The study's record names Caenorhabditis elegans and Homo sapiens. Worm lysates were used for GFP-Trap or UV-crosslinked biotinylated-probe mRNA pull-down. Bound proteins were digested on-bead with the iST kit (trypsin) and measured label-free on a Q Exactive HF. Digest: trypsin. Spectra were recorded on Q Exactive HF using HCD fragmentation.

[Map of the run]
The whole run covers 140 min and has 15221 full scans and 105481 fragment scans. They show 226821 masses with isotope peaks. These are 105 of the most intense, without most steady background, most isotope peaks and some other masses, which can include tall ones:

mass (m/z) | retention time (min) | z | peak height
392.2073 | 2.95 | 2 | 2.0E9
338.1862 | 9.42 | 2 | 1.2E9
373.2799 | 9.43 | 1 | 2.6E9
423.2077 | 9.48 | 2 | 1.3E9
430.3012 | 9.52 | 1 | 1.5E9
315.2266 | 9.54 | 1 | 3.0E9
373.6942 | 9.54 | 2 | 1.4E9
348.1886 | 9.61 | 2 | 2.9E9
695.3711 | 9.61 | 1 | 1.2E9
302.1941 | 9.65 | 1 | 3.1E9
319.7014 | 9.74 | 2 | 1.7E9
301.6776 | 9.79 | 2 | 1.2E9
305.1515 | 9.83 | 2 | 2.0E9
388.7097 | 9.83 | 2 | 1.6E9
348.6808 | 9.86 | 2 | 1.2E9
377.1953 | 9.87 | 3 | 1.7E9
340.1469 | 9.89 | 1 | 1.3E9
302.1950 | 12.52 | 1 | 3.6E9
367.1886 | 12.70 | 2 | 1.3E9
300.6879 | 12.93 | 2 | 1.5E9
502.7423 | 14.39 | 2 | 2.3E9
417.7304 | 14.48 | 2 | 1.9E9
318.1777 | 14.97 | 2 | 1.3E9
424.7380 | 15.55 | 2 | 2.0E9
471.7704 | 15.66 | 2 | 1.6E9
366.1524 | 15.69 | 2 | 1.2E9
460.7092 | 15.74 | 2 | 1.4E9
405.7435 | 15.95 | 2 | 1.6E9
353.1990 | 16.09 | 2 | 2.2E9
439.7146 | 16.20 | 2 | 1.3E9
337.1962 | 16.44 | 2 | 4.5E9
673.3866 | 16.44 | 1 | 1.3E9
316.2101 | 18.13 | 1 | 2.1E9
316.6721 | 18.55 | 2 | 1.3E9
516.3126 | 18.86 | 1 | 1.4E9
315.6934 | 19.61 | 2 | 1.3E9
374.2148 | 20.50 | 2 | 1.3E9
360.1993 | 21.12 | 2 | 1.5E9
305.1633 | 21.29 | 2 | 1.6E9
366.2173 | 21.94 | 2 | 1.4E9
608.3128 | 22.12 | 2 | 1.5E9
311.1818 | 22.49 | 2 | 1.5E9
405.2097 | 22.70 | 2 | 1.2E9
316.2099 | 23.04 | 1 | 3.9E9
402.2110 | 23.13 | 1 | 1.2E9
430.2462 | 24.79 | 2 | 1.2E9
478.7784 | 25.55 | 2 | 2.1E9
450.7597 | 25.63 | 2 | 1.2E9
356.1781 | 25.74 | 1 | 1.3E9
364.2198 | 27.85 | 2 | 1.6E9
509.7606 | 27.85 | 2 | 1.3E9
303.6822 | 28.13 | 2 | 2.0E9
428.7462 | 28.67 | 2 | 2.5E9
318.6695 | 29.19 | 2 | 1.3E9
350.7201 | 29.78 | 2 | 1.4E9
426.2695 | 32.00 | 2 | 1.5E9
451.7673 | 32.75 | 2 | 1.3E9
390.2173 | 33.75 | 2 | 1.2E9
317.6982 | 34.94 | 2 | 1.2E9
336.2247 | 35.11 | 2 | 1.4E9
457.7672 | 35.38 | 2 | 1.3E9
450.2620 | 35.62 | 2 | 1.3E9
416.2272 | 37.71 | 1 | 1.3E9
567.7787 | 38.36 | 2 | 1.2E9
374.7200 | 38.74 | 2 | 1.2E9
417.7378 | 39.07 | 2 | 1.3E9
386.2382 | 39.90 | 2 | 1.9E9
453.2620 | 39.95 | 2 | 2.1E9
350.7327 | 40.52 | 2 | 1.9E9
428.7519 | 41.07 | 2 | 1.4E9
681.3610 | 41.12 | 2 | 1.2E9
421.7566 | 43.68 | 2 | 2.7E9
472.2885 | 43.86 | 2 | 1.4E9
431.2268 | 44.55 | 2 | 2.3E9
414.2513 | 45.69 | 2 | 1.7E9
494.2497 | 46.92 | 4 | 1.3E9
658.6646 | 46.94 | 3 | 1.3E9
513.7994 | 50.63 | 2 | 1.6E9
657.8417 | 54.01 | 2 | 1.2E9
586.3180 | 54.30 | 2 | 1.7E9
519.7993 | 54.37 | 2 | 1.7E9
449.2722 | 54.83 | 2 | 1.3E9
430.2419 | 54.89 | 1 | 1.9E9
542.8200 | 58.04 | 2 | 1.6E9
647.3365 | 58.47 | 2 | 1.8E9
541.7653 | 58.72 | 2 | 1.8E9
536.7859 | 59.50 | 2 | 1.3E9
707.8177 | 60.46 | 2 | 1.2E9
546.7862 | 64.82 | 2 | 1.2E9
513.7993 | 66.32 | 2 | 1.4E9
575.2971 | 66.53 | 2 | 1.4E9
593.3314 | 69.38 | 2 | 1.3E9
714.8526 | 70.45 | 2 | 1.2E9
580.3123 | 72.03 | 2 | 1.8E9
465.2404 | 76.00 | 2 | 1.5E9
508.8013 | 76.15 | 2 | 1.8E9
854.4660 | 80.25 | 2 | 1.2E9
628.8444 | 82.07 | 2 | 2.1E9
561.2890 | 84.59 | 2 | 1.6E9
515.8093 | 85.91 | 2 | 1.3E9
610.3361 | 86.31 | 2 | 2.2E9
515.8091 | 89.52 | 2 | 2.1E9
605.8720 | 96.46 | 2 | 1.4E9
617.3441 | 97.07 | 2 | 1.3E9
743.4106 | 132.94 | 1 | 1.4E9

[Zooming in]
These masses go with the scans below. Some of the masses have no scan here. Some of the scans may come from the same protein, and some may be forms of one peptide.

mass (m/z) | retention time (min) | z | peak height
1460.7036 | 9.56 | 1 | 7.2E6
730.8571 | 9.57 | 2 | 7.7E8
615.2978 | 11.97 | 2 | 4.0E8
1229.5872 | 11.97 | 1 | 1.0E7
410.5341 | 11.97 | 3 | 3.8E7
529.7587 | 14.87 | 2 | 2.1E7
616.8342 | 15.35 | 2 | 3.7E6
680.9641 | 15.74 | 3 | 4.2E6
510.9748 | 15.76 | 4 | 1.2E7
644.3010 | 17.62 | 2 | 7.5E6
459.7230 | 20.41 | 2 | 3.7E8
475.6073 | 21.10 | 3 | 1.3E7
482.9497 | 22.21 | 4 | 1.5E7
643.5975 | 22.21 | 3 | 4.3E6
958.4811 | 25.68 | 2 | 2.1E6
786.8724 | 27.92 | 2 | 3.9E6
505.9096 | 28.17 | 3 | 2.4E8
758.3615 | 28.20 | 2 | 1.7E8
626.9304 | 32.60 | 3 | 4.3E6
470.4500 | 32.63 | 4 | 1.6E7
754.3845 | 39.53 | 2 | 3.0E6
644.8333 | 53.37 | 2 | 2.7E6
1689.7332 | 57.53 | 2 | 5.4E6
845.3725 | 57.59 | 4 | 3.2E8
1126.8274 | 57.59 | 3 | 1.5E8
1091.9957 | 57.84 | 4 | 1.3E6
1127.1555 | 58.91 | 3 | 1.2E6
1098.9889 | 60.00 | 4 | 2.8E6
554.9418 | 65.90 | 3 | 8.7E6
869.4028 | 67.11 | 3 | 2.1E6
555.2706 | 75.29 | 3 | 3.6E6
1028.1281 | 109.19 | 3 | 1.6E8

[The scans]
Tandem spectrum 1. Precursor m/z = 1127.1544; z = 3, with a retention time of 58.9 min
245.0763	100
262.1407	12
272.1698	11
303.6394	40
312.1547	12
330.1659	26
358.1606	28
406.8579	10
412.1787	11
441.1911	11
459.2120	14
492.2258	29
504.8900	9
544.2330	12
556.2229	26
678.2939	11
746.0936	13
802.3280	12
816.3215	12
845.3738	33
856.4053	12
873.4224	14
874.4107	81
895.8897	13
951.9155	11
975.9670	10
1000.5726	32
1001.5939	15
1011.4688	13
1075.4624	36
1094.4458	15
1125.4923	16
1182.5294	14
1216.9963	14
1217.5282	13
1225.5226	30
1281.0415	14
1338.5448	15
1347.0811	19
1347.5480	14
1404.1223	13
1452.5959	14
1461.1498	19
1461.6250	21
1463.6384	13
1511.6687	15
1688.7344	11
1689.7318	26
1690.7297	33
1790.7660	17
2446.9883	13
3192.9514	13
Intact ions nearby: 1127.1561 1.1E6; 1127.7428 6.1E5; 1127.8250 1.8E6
Shortlist:
1. DELTDLDQSNVTEETPEGEEHHPVADTEN[+0.9840]K, 90%
Annotated peaks:
245.0763 b2
262.1407 y2
330.1659 a3
358.1606 b3
441.1911 b4-18
459.2120 b4
492.2258 y4
556.2229 b5-18
678.2939 y6
845.3738 y15^2
856.4053 y8-18
874.4107 y8
895.8897 y16^2
951.9155 y17-17^2
1011.4688 y9
1075.4624 y19^2
1216.9963 y22-17^2
1225.5226 y22^2
1281.0415 y23-17^2
1338.5448 y24-17^2
1347.0811 y24^2
1452.5959 y26-17^2
1461.1498 y26^2
1463.6384 y13
1511.6687 y27^2
1689.7318 y15
1690.7297 b15
1790.7660 y16

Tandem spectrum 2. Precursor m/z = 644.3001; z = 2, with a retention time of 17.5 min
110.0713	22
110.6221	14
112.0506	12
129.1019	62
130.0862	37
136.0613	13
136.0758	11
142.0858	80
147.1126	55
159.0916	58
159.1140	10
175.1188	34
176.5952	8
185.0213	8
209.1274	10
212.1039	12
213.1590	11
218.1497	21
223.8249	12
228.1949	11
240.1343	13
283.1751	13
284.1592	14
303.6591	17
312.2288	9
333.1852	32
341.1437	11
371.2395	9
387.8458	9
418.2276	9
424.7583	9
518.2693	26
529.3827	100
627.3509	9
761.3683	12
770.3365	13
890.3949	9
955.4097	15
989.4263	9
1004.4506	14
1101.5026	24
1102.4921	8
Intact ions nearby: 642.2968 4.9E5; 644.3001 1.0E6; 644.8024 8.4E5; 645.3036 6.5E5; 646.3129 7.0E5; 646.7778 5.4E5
Shortlist:
1. K[+58.0055]PNEGADGQWK, 75%
Annotated peaks:
129.1019 y1-18
130.0862 y1-17
147.1126 y1
159.0916 immonium W
159.1140 a1
284.1592 b2
341.1437 int. PNE
518.2693 y4
761.3683 y7
770.3365 b7
890.3949 y8
955.4097 b9
1004.4506 y9
1101.5026 y10

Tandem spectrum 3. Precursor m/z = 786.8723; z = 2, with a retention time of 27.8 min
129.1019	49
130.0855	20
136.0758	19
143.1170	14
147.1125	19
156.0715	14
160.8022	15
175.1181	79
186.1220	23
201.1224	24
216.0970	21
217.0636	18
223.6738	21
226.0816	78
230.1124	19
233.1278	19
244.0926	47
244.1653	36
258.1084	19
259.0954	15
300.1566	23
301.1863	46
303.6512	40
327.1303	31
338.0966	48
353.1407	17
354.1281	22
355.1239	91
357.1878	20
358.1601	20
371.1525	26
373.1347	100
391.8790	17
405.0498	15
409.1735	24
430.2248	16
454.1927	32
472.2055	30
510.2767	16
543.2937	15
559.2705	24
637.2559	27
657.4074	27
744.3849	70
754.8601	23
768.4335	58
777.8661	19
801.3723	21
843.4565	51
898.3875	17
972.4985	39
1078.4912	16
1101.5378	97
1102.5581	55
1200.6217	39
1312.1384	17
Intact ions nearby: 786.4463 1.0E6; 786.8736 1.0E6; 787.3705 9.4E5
Shortlist:
1. ENEVEEVK[+57.0215]EEGPK, 75%
Annotated peaks:
129.1019 y1-18
130.0855 y1-17
147.1125 y1
216.0970 a2
226.0816 b2-18
244.0926 b2
244.1653 y2
301.1863 y3
355.1239 b3-18
358.1601 int. EVE
373.1347 b3
430.2248 y4
454.1927 b4-18
472.2055 b4
559.2705 y5
744.3849 y6
777.8661 p-18^2
843.4565 y7
972.4985 y8
1101.5378 y9

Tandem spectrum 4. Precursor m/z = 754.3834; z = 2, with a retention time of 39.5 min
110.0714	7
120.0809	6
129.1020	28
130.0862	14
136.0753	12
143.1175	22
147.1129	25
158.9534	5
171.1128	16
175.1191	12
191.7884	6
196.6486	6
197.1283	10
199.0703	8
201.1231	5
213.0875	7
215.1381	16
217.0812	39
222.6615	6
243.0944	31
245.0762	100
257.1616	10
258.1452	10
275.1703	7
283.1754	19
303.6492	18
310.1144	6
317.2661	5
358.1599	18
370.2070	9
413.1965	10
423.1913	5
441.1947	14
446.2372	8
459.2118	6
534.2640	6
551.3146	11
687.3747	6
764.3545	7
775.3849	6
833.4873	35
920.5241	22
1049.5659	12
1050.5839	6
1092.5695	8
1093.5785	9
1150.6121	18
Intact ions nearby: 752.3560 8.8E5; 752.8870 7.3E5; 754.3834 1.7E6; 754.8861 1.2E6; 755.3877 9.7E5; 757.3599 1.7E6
Shortlist:
1. DELTESPK[+57.0215]YIQK, 75%
Annotated peaks:
129.1020 y1-18
130.0862 y1-17
136.0753 immonium Y
147.1129 y1
197.1283 int. LT-18
215.1381 int. LT
217.0812 a2
245.0762 b2
257.1616 y2-18
258.1452 y2-17
275.1703 y2
283.1754 int. PK[+57.0215]
358.1599 b3
370.2070 int. SPK[+57.0215]
441.1947 b4-18
446.2372 int. PK[+57.0215]Y
459.2118 b4
551.3146 y4
833.4873 y6
920.5241 y7
1049.5659 y8
1150.6121 y9

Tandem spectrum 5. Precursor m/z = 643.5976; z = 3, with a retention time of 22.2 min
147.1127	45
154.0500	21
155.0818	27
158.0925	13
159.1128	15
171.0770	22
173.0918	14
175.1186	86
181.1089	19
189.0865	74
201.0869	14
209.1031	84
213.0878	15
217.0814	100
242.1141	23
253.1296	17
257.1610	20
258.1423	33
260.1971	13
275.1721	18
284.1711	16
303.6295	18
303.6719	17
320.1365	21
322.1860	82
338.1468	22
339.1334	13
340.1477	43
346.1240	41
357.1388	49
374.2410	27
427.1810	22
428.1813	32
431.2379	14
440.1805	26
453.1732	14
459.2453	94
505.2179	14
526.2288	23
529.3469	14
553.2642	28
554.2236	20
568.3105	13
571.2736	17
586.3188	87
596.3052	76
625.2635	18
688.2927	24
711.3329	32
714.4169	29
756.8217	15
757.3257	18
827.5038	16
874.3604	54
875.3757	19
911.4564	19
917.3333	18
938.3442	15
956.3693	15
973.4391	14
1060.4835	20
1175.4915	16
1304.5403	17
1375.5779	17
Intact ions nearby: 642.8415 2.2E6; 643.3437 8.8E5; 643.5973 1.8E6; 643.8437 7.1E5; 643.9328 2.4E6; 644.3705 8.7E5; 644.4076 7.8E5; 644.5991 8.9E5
Shortlist:
1. SEEAHAEDSVM[+31.9898]DHHFR, 90%
Annotated peaks:
158.0925 y1-17
173.0918 int. EA-28
175.1186 y1
181.1089 int. AH-28
189.0865 a2
201.0869 int. EA
209.1031 int. AH
217.0814 b2
320.1365 int. EAH-18
322.1860 y2
338.1468 int. EAH
346.1240 b3
453.1732 int. HAED
459.2453 y3
526.2288 a5
554.2236 b5
596.3052 y4
625.2635 b6
688.2927 y11^2
711.3329 y5
756.8217 y12^2
757.3257 y12^2 13C
874.3604 y6
938.3442 b9-18
956.3693 b9
973.4391 y7
1060.4835 y8
1175.4915 y9
1304.5403 y10
1375.5779 y11

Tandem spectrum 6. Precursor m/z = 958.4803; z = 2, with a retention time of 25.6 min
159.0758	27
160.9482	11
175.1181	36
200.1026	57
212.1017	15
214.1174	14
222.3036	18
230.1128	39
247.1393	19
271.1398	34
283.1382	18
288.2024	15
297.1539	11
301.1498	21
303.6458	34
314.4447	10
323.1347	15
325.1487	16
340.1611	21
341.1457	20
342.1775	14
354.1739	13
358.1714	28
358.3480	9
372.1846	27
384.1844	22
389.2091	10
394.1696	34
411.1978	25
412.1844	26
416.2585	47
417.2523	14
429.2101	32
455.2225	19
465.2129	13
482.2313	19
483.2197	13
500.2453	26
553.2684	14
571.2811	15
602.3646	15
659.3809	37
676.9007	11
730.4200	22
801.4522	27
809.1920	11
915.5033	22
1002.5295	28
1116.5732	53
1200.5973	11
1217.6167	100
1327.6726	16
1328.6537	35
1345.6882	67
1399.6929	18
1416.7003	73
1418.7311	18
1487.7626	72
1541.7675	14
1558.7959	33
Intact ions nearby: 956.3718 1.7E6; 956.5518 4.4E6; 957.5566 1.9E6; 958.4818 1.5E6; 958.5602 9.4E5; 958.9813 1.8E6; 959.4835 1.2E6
Shortlist:
1. SAAQAAAQTNSNAAGK[+58.0055]QLR, 75%
Annotated peaks:
159.0758 b2
175.1181 y1
200.1026 int. AQ
212.1017 b3-18
214.1174 int. AAA
230.1128 b3
271.1398 int. AAQ
283.1382 int. AQT-18
288.2024 y2
301.1498 int. AQT
340.1611 b4-18
341.1457 b4-17
342.1775 int. AAQA
358.1714 b4
372.1846 int. GK[+58.0055]Q
411.1978 b5-18
412.1844 b5-17
416.2585 y3
429.2101 b5
482.2313 b6-18
483.2197 b6-17
500.2453 b6
553.2684 b7-18
571.2811 b7
602.3646 y4
659.3809 y5
730.4200 y6
801.4522 y7
915.5033 y8
1002.5295 y9
1116.5732 y10
1200.5973 y11-17
1217.6167 y11
1327.6726 y12-18
1328.6537 y12-17
1345.6882 y12
1399.6929 y13-17
1416.7003 y13
1487.7626 y14
1541.7675 y15-17
1558.7959 y15

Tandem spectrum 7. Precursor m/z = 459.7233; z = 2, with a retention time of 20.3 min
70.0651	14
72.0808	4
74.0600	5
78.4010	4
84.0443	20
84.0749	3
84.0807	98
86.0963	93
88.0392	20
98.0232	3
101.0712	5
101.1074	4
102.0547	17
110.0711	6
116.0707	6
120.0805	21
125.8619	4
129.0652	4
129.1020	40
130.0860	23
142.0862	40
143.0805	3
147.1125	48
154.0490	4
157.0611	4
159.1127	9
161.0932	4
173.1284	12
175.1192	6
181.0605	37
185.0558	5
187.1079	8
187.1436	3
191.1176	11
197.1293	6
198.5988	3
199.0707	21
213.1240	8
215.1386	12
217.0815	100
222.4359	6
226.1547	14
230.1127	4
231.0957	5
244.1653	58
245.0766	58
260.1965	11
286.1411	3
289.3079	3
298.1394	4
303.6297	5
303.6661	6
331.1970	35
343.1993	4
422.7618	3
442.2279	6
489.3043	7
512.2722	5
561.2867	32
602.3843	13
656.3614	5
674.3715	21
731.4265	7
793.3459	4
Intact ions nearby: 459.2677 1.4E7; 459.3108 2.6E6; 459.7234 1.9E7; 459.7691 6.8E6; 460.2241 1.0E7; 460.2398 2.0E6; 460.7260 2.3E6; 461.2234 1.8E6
Shortlist:
1. DELTESPK, 98%
Annotated peaks:
70.0651 immonium P
74.0600 immonium T
84.0443 immonium E-18
84.0807 immonium K-17
86.0963 immonium L/I
88.0392 a1
101.1074 immonium K
102.0547 immonium E
129.1020 y1-18
130.0860 y1-17
147.1125 y1
187.1436 int. LT-28
197.1293 int. LT-18
215.1386 int. LT
217.0815 a2
226.1547 y2-18
231.0957 int. TE
244.1653 y2
245.0766 b2
331.1970 y3
442.2279 y4-18
561.2867 y5
656.3614 y6-18
674.3715 y6

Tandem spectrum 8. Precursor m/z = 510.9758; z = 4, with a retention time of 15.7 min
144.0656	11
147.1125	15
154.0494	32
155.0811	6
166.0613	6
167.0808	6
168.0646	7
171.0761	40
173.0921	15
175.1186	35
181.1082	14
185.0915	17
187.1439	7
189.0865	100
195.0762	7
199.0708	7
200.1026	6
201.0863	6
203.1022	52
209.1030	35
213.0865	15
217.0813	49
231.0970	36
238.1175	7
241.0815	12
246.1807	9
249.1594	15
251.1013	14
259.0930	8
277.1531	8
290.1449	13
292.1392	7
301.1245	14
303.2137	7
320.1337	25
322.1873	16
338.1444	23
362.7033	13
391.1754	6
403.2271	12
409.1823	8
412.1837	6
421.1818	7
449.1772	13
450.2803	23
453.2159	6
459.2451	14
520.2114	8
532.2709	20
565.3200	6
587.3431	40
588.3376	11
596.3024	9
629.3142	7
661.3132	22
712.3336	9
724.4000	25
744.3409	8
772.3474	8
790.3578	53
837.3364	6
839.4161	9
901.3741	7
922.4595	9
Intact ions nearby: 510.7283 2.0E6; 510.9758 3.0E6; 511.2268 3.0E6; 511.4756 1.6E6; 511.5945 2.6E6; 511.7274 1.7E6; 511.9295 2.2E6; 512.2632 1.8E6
Shortlist:
1. SEEAHAEDSVM[+15.9949]DHHFRK, 99%
Annotated peaks:
147.1125 y1
189.0865 a2
199.0708 b2-18
217.0813 b2
303.2137 y2
320.1337 int. EAH-18
338.1444 int. EAH
362.7033 y5^2
409.1823 int. EAHA
450.2803 y3
587.3431 y4
712.3336 y12-64^2
724.4000 y5
744.3409 y12^2
839.4161 y6
922.4595 y7-64

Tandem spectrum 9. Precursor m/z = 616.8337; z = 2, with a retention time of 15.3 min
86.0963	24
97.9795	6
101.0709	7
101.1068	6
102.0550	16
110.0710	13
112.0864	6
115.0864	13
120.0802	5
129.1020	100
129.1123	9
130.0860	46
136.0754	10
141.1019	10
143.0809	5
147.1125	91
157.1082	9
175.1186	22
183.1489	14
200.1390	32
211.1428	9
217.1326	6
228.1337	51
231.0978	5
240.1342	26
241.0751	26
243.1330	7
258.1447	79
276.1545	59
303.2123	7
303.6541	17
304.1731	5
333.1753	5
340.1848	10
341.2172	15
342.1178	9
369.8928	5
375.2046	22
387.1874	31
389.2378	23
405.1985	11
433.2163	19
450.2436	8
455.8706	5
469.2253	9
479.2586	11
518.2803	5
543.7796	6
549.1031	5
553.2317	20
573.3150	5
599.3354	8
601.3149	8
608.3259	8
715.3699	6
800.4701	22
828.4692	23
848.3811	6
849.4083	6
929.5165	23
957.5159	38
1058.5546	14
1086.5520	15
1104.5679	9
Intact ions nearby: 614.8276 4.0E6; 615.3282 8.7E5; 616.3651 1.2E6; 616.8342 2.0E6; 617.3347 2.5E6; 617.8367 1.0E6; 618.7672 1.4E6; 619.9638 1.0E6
Shortlist:
1. RFEK[+57.0215]PLEEK, 75%
Annotated peaks:
86.0963 immonium L/I
101.1068 immonium K
102.0550 immonium E
112.0864 immonium R-17
120.0802 immonium F
129.1020 y1-18
129.1123 a1
130.0860 y1-17
147.1125 y1
183.1489 int. PL-28
211.1428 int. PL
243.1330 int. LE
258.1447 y2-18
276.1545 y2
304.1731 b2
340.1848 int. PLE
387.1874 y3-18
405.1985 y3
433.2163 b3
469.2253 int. PLEE
479.2586 b7^2
518.2803 y4
543.7796 b8^2
800.4701 a6
828.4692 b6
929.5165 a7
957.5159 b7
1058.5546 y8-18
1086.5520 b8

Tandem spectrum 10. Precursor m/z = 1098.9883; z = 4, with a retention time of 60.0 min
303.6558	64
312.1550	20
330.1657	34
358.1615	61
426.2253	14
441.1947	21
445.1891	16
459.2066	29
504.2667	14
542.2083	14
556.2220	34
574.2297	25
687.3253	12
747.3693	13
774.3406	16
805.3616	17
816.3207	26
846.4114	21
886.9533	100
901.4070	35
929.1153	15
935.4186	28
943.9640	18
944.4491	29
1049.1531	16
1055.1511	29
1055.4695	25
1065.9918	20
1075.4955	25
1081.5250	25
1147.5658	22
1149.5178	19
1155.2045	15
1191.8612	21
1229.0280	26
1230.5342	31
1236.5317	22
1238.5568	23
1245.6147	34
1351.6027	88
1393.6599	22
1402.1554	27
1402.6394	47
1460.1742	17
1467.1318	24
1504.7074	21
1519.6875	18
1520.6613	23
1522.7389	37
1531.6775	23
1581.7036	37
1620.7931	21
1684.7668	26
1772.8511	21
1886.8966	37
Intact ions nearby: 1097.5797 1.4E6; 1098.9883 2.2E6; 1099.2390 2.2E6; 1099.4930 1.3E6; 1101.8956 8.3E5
Shortlist:
1. DELTDLDQSNVTEETPEGEEHHPVADTENK[+58.0055]ENEVEEVK, 35%
Annotated peaks:
330.1657 a3
358.1615 b3
441.1947 b4-18
459.2066 b4
504.2667 y4
542.2083 int. PEGEE
556.2220 b5-18
574.2297 b5
687.3253 b6
846.4114 y7
901.4070 b24^3
935.4186 y24^3
944.4491 y16^2
1055.1511 y27^3
1081.5250 y18^2
1230.5342 b11
1351.6027 b24^2
1402.6394 y24^2
1467.1318 y25^2
1531.6775 y26^2
1772.8511 y15-18

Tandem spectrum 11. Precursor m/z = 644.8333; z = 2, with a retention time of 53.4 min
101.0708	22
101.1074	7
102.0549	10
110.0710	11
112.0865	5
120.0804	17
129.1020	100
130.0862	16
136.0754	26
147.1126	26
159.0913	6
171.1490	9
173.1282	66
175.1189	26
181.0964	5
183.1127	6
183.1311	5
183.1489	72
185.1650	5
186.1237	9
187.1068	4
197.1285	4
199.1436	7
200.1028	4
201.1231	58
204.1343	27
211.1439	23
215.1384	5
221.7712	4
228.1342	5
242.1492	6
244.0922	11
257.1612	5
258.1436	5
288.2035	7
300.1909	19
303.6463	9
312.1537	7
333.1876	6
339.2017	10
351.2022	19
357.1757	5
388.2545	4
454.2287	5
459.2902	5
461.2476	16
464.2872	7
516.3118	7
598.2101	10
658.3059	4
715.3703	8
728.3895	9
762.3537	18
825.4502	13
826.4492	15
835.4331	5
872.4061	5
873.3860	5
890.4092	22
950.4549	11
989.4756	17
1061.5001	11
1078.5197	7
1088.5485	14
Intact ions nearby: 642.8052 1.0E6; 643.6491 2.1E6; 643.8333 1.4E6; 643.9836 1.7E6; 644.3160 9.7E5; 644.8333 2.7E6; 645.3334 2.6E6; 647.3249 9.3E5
Shortlist:
1. TVVVQWDQGTR, 99%
Annotated peaks:
101.0708 immonium Q
112.0865 immonium R-17
159.0913 immonium W
173.1282 a2
175.1189 y1
183.1127 b2-18
201.1231 b2
300.1909 b3
333.1876 y3
461.2476 y4
762.3537 y6
872.4061 y7-18
873.3860 y7-17
890.4092 y7
989.4756 y8
1088.5485 y9

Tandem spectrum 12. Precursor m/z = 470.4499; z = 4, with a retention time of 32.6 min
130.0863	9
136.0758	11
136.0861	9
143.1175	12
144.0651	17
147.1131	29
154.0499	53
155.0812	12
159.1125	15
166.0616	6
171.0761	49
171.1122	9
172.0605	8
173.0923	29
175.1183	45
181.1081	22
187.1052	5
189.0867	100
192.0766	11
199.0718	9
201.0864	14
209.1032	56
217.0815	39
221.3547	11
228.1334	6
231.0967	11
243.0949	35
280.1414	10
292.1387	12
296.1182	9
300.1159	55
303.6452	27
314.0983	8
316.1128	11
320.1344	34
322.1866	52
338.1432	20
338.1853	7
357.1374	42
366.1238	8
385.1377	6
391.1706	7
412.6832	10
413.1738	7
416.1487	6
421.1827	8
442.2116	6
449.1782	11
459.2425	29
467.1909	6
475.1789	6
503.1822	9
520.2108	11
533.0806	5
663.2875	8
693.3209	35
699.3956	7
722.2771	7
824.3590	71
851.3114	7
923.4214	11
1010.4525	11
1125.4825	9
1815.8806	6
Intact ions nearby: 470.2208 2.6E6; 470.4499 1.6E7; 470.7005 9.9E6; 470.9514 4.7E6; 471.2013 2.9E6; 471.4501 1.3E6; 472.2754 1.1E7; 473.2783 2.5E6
Compared with scan 5, this peptide measures about 50.00 Da lighter. Recurring here: scan 5's b2, y1, y2 and y3. Moved by the same mass, divided by the ion's charge: scan 5's y6 to 824.3590, y7 to 923.4214, y9 to 1125.4825, y11^2 to 663.2875.
Shortlist:
1. SEEAHAEDSVMD[-18.0106]HHFR, 90%
Annotated peaks:
175.1183 y1
189.0867 a2
199.0718 b2-18
217.0815 b2
280.1414 int. AHA
316.1128 int. AED
320.1344 int. EAH-18
322.1866 y2
338.1432 int. EAH
366.1238 int. MD[-18.0106]H
412.6832 y6^2
442.2116 y3-17
459.2425 y3
503.1822 int. MD[-18.0106]HH
663.2875 y11^2
693.3209 y5
824.3590 y6
851.3114 b8-18
923.4214 y7
1010.4525 y8
1125.4825 y9

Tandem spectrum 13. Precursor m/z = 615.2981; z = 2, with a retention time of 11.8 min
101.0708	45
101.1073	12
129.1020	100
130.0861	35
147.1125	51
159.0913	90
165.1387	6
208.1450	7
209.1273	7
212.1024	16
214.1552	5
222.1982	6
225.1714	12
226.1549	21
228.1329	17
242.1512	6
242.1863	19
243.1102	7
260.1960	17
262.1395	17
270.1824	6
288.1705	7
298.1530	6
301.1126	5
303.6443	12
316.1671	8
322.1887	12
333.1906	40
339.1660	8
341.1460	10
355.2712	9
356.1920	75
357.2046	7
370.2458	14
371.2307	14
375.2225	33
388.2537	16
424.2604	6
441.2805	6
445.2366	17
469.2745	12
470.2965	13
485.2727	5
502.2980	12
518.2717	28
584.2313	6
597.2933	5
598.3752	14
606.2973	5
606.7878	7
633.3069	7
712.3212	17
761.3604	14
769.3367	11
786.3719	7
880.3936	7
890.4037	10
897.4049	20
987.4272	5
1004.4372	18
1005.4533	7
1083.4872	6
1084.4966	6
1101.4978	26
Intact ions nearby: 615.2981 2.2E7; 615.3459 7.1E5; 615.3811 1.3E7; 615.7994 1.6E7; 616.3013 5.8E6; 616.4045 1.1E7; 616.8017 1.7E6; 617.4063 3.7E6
Shortlist:
1. KPNEGADGQWK, 99%
Annotated peaks:
101.0708 immonium Q
101.1073 a1
129.1020 y1-18
130.0861 y1-17
147.1125 y1
159.0913 immonium W
208.1450 b2-18
209.1273 b2-17
212.1024 int. PN
226.1549 b2
301.1126 int. NEG
316.1671 y2-17
322.1887 b3-18
333.1906 y2
341.1460 int. PNE
518.2717 y4
584.2313 int. PNEGAD
597.2933 b6
606.2973 p-18^2
606.7878 p-17^2
633.3069 y5
712.3212 b7
761.3604 y7
769.3367 b8
880.3936 b9-17
890.4037 y8
897.4049 b9
987.4272 y9-17
1004.4372 y9
1083.4872 b10
1084.4966 b10 13C
1101.4978 y10

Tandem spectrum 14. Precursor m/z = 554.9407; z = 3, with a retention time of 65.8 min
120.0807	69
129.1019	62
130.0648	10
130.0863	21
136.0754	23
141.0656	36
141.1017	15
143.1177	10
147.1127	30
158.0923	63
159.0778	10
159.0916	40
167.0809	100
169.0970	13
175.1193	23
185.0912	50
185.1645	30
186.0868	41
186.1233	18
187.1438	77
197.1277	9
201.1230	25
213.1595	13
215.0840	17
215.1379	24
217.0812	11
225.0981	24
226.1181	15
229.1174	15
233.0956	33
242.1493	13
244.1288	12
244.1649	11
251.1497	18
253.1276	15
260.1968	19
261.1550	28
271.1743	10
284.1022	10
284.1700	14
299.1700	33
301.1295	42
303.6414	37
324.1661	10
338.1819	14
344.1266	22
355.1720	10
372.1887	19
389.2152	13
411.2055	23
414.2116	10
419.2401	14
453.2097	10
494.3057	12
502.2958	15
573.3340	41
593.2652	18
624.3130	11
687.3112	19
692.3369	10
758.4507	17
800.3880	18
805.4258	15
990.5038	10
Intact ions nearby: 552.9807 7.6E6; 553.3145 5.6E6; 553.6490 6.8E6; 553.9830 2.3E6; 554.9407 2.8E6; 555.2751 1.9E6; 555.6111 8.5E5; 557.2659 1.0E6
Shortlist:
1. EMTLDEWK[+57.0215]AIQNK, 90%
Annotated peaks:
129.1019 y1-18
130.0863 y1-17
147.1127 y1
159.0916 immonium W
233.0956 a2
244.1288 y2-17
261.1550 y2
344.1266 b3-18
372.1887 y3-17
389.2152 y3
502.2958 y4
573.3340 y5
758.4507 y6

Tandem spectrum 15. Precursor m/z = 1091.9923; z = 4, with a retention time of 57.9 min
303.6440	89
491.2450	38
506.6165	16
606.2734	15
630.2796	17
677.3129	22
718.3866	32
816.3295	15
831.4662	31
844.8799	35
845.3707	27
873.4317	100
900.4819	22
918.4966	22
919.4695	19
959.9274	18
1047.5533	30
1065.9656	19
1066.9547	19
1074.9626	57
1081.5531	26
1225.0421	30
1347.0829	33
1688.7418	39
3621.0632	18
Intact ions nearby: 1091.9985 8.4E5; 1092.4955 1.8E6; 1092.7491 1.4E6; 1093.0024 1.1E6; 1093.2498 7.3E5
Shortlist:
1. [+57.0215]-YIQKQISYNYSDLDQSNVTEETPEGEEHHPVADTENK, 30%
2. YIQK[+57.0215]QISYNYSDLDQSNVTEETPEGEEHHPVADTENK, 10%
The doubt is over which residue is modified.
Annotated peaks, taking the likeliest candidate:
303.6440 y5^2
491.2450 y4
606.2734 y5
630.2796 y11-17^2
677.3129 y6
718.3866 b5
831.4662 b6
844.8799 y15^2
873.4317 y8
900.4819 b7-18
918.4966 b7
959.9274 y17^2
1065.9656 y19-18^2
1074.9626 y19^2
1081.5531 b8
1225.0421 y22^2
1688.7418 y15

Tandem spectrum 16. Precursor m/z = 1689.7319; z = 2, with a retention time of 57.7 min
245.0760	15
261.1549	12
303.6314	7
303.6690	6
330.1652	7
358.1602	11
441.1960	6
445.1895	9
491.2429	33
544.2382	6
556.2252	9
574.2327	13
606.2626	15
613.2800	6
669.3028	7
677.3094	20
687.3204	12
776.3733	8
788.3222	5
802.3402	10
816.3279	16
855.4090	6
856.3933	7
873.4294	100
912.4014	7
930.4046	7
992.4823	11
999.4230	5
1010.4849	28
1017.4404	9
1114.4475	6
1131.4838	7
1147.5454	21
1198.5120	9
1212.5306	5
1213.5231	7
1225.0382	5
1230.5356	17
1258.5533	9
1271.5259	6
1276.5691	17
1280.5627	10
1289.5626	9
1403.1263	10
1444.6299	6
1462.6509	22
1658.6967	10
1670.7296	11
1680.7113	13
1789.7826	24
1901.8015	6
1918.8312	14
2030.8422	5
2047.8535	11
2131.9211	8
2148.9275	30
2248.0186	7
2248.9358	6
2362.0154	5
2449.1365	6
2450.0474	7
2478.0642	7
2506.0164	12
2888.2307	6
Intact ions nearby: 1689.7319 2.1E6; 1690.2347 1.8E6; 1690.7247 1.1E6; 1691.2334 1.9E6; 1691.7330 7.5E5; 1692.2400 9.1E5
Relative to scan 1, this peptide measures about 0.99 Da lighter. The peaks in common include scan 1's b2 and b3. Moved by the same mass: that scan's y2 to 261.1549, y4 to 491.2429, y6 to 677.3094, y8 to 873.4294, y9 to 1010.4849.
Shortlist:
1. DELTDLDQSNVTEETPEGEEHHPVADTENK, 99%
Annotated peaks:
245.0760 b2
261.1549 y2
330.1652 a3
358.1602 b3
441.1960 b4-18
445.1895 int. TDLD
491.2429 y4
556.2252 b5-18
574.2327 b5
606.2626 y5
613.2800 int. PVADTE
669.3028 b6-18
677.3094 y6
687.3204 b6
776.3733 y7
802.3402 b7
855.4090 y8-18
856.3933 y8-17
873.4294 y8
912.4014 b8-18
930.4046 b8
992.4823 y9-18
999.4230 b9-18
1010.4849 y9
1017.4404 b9
1114.4475 b10-17
1131.4838 b10
1147.5454 y10
1212.5306 b11-18
1213.5231 b11-17
1225.0382 y22^2
1230.5356 b11
1276.5691 y11
1280.5627 y23-17^2
1403.1263 y25^2
1444.6299 b26^2
1462.6509 y13
1670.7296 y15-18
1680.7113 p-18^2
1789.7826 y16
1901.8015 y17-17
1918.8312 y17
2030.8422 y18-17
2047.8535 y18
2131.9211 y19-17
2148.9275 y19
2248.0186 y20
2362.0154 y21
2506.0164 b22
2888.2307 b26

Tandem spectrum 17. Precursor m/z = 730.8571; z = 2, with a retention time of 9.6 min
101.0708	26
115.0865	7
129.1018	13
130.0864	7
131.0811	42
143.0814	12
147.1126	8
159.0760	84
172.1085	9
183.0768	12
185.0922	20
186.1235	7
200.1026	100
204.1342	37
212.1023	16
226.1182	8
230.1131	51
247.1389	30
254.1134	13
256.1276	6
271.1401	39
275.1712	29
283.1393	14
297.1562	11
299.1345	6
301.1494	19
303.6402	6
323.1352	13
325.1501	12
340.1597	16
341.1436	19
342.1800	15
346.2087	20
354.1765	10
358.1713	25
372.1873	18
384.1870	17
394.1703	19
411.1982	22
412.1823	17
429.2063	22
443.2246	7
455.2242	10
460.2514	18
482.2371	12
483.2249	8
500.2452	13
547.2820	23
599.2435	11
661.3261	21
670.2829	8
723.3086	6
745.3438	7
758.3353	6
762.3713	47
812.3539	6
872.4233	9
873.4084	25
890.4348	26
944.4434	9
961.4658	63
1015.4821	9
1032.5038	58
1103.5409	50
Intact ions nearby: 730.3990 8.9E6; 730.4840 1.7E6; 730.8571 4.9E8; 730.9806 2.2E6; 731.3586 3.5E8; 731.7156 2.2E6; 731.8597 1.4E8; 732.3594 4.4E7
Shortlist:
1. SAAQAAAQTNSNAAGK, 99%
Annotated peaks:
101.0708 immonium Q
115.0865 int. AA-28
129.1018 y1-18
130.0864 y1-17
131.0811 a2
143.0814 int. AA
147.1126 y1
159.0760 b2
172.1085 int. AQ-28
186.1235 y2-18
200.1026 int. AQ
204.1342 y2
212.1023 b3-18
230.1131 b3
271.1401 int. AAQ
275.1712 y3
283.1393 int. AQT-18
301.1494 int. AQT
340.1597 b4-18
341.1436 b4-17
346.2087 y4
358.1713 b4
372.1873 int. AAQT
411.1982 b5-18
412.1823 b5-17
429.2063 b5
443.2246 y5-17
460.2514 y5
482.2371 b6-18
500.2452 b6
547.2820 y6
661.3261 y7
745.3438 y8-17
762.3713 y8
872.4233 y9-18
873.4084 y9-17
890.4348 y9
944.4434 y10-17
961.4658 y10
1015.4821 y11-17
1032.5038 y11
1103.5409 y12

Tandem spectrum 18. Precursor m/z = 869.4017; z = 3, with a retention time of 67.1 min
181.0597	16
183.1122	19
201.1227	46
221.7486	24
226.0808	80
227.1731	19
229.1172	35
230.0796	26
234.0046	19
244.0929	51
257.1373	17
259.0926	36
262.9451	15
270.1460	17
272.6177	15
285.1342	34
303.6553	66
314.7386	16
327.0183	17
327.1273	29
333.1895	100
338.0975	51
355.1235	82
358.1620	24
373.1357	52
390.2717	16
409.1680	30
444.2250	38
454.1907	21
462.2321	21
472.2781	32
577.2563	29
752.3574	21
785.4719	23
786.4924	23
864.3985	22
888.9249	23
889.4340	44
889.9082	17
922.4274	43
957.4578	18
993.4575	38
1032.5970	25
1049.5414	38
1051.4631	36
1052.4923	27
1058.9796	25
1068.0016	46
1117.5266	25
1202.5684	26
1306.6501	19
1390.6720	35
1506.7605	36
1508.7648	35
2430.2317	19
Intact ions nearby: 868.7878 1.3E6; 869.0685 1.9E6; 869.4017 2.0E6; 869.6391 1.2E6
Shortlist:
1. ENEVEEVKEEGPK[+58.0055]EMTLDEWK, 40%
2. ENEVEEVK[+58.0055]EEGPKEMTLDEWK, 30%
The doubt is over which residue is modified.
Annotated peaks, taking the likeliest candidate:
201.1227 int. EV-28
226.0808 b2-18
229.1172 int. EV
244.0929 b2
259.0926 int. EE
333.1895 y2
355.1235 b3-18
358.1620 int. EVE
373.1357 b3
444.2250 y3-18
454.1907 b4-18
462.2321 y3
577.2563 y4
889.4340 y14^2
922.4274 y7
957.4578 b8
1051.4631 y8
1058.9796 y17-18^2
1068.0016 y17^2
1117.5266 y18^2

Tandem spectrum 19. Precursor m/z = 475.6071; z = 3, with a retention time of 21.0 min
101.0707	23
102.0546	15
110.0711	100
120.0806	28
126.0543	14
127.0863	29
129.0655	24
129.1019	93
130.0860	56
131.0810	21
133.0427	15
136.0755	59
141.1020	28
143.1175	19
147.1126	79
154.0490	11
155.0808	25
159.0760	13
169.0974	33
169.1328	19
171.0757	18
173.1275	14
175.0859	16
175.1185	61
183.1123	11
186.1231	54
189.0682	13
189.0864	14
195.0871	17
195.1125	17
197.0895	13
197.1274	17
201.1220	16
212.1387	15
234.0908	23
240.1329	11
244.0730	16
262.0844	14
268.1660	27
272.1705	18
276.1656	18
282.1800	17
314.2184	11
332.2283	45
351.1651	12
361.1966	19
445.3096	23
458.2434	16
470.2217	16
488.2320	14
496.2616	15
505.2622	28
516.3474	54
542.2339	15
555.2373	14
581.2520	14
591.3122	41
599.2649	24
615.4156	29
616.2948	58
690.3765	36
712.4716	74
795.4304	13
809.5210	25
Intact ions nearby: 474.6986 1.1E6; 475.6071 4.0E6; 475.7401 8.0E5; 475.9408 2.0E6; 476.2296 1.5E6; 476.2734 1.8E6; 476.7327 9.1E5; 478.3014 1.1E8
Shortlist:
1. KEETQPPVALK[+57.0215]K, 90%
Annotated peaks:
101.0707 immonium Q
102.0546 immonium E
129.1019 y1-18
130.0860 y1-17
147.1126 y1
240.1329 b2-18
268.1660 int. PVA
314.2184 y2-18
332.2283 y2
445.3096 y3
470.2217 b4-18
488.2320 b4
516.3474 y4
599.2649 b5-17
615.4156 y5
616.2948 b5
712.4716 y6
809.5210 y7

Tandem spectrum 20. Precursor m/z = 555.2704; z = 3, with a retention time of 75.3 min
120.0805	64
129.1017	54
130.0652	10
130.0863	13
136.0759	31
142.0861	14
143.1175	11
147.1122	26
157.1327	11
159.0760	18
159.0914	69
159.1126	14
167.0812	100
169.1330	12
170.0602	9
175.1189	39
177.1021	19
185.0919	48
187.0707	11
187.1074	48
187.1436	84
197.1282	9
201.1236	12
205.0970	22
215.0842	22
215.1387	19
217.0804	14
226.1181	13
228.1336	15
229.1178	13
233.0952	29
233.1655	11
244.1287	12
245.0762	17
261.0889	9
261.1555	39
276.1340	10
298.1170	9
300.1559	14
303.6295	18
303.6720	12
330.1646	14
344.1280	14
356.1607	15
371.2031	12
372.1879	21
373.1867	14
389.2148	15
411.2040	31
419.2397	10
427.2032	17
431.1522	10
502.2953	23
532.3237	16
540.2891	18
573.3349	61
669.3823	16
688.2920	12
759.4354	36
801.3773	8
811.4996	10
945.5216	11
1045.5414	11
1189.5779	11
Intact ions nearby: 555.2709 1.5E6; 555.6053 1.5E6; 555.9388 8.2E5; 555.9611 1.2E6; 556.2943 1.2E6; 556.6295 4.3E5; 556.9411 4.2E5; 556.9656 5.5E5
Relative to scan 14, the neutral mass is about 0.99 Da heavier. Recurring here: that scan's y1, y2, y3, y4 and y5. Shifted by that mass: that scan's y6 to 759.4354.
Shortlist:
1. EMTLDEWK[+58.0055]AIQNK, 75%
Annotated peaks:
129.1017 y1-18
130.0863 y1-17
147.1122 y1
159.0914 immonium W
233.0952 a2
244.1287 y2-17
261.0889 b2
261.1555 y2
330.1646 int. TLD
344.1280 b3-18
371.2031 y3-18
372.1879 y3-17
389.2148 y3
431.1522 int. DEW
502.2953 y4
573.3349 y5
759.4354 y6
945.5216 y7
1189.5779 y9

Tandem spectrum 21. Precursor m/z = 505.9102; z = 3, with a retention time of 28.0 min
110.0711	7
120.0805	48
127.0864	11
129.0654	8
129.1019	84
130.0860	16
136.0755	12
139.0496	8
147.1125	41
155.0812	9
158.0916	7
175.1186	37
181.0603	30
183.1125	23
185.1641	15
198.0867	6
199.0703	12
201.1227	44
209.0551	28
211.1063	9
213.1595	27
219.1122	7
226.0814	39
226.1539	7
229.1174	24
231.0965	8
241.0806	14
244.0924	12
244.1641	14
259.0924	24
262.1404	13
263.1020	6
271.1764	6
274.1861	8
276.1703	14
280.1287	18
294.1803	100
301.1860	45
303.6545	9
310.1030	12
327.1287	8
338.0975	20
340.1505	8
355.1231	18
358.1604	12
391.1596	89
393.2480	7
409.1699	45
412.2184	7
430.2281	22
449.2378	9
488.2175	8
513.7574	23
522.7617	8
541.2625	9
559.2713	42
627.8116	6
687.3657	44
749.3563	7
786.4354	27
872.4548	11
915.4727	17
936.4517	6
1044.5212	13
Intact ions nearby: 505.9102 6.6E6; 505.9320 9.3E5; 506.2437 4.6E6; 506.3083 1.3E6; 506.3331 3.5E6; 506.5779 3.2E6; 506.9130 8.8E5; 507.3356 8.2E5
Shortlist:
1. ENEVEEVKEEGPK, 99%
Annotated peaks:
129.1019 y1-18
130.0860 y1-17
147.1125 y1
226.0814 b2-18
226.1539 y2-18
244.0924 b2
244.1641 y2
301.1860 y3
340.1505 int. EVE-18
355.1231 b3-18
358.1604 int. EVE
412.2184 y4-18
430.2281 y4
449.2378 y8-18^2
513.7574 y9-18^2
522.7617 y9^2
541.2625 y5-18
559.2713 y5
627.8116 y11-18^2
687.3657 y6
786.4354 y7
915.4727 y8
1044.5212 y9

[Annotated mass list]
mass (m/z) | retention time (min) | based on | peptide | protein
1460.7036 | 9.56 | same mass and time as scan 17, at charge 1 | SAAQAAAQTNSNAAGK | SERBP1
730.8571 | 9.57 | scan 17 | SAAQAAAQTNSNAAGK | SERBP1
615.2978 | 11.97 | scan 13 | KPNEGADGQWK | SERBP1
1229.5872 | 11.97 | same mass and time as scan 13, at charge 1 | KPNEGADGQWK | SERBP1
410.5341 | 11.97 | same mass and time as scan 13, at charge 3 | KPNEGADGQWK | SERBP1
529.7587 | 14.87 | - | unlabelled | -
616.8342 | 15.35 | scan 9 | RFEK[+57.0215]PLEEK (uncertain) | SERBP1, if the peptide is right
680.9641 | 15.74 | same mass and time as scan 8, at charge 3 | SEEAHAEDSVM[+15.9949]DHHFRK | SERBP1
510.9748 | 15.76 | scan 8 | SEEAHAEDSVM[+15.9949]DHHFRK | SERBP1
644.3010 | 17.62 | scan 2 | K[+58.0055]PNEGADGQWK (uncertain) | SERBP1, if the peptide is right
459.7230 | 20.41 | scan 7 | DELTESPK | SERBP1
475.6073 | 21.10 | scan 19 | KEETQPPVALK[+57.0215]K | SERBP1
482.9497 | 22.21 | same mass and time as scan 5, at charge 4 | SEEAHAEDSVM[+31.9898]DHHFR | SERBP1
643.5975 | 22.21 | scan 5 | SEEAHAEDSVM[+31.9898]DHHFR | SERBP1
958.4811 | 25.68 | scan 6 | SAAQAAAQTNSNAAGK[+58.0055]QLR (uncertain) | SERBP1, if the peptide is right
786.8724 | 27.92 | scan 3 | ENEVEEVK[+57.0215]EEGPK (uncertain) | SERBP1, if the peptide is right
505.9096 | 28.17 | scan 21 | ENEVEEVKEEGPK | SERBP1
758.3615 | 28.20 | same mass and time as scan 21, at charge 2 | ENEVEEVKEEGPK | SERBP1
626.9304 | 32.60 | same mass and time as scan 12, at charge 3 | SEEAHAEDSVMD[-18.0106]HHFR | SERBP1
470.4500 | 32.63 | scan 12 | SEEAHAEDSVMD[-18.0106]HHFR | SERBP1
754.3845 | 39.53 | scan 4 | DELTESPK[+57.0215]YIQK (uncertain) | SERBP1, if the peptide is right
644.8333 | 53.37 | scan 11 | TVVVQWDQGTR | MIB2
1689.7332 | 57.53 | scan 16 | DELTDLDQSNVTEETPEGEEHHPVADTENK | a variant or close relative of SERBP1
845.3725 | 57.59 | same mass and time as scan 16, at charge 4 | DELTDLDQSNVTEETPEGEEHHPVADTENK | a variant or close relative of SERBP1
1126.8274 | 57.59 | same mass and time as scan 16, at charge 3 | DELTDLDQSNVTEETPEGEEHHPVADTENK | a variant or close relative of SERBP1
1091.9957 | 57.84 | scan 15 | [+57.0215]-YIQKQISYNYSDLDQSNVTEETPEGEEHHPVADTENK (only a guess) | SERBP1, if the peptide is right
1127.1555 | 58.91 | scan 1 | DELTDLDQSNVTEETPEGEEHHPVADTEN[+0.9840]K | a variant or close relative of SERBP1
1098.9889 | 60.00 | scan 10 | DELTDLDQSNVTEETPEGEEHHPVADTENK[+58.0055]ENEVEEVK (only a guess) | a variant or close relative of SERBP1, if the peptide is right
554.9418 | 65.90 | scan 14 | EMTLDEWK[+57.0215]AIQNK | SERBP1
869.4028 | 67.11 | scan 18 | ENEVEEVKEEGPK[+58.0055]EMTLDEWK (only a guess) | SERBP1, if the peptide is right
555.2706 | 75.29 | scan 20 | EMTLDEWK[+58.0055]AIQNK (uncertain) | SERBP1, if the peptide is right
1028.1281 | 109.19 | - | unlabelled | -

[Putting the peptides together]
- Scans 1, 5, 7, 8, 12, 13, 14, 16, 17, 19 and 21: 9 peptides of SERPINE1 mRNA-binding protein 1 (SERBP1, Q8NC51, Homo sapiens) or of its close relatives. Scans 2, 3, 4, 6, 9, 10, 15, 18 and 20 may belong here too.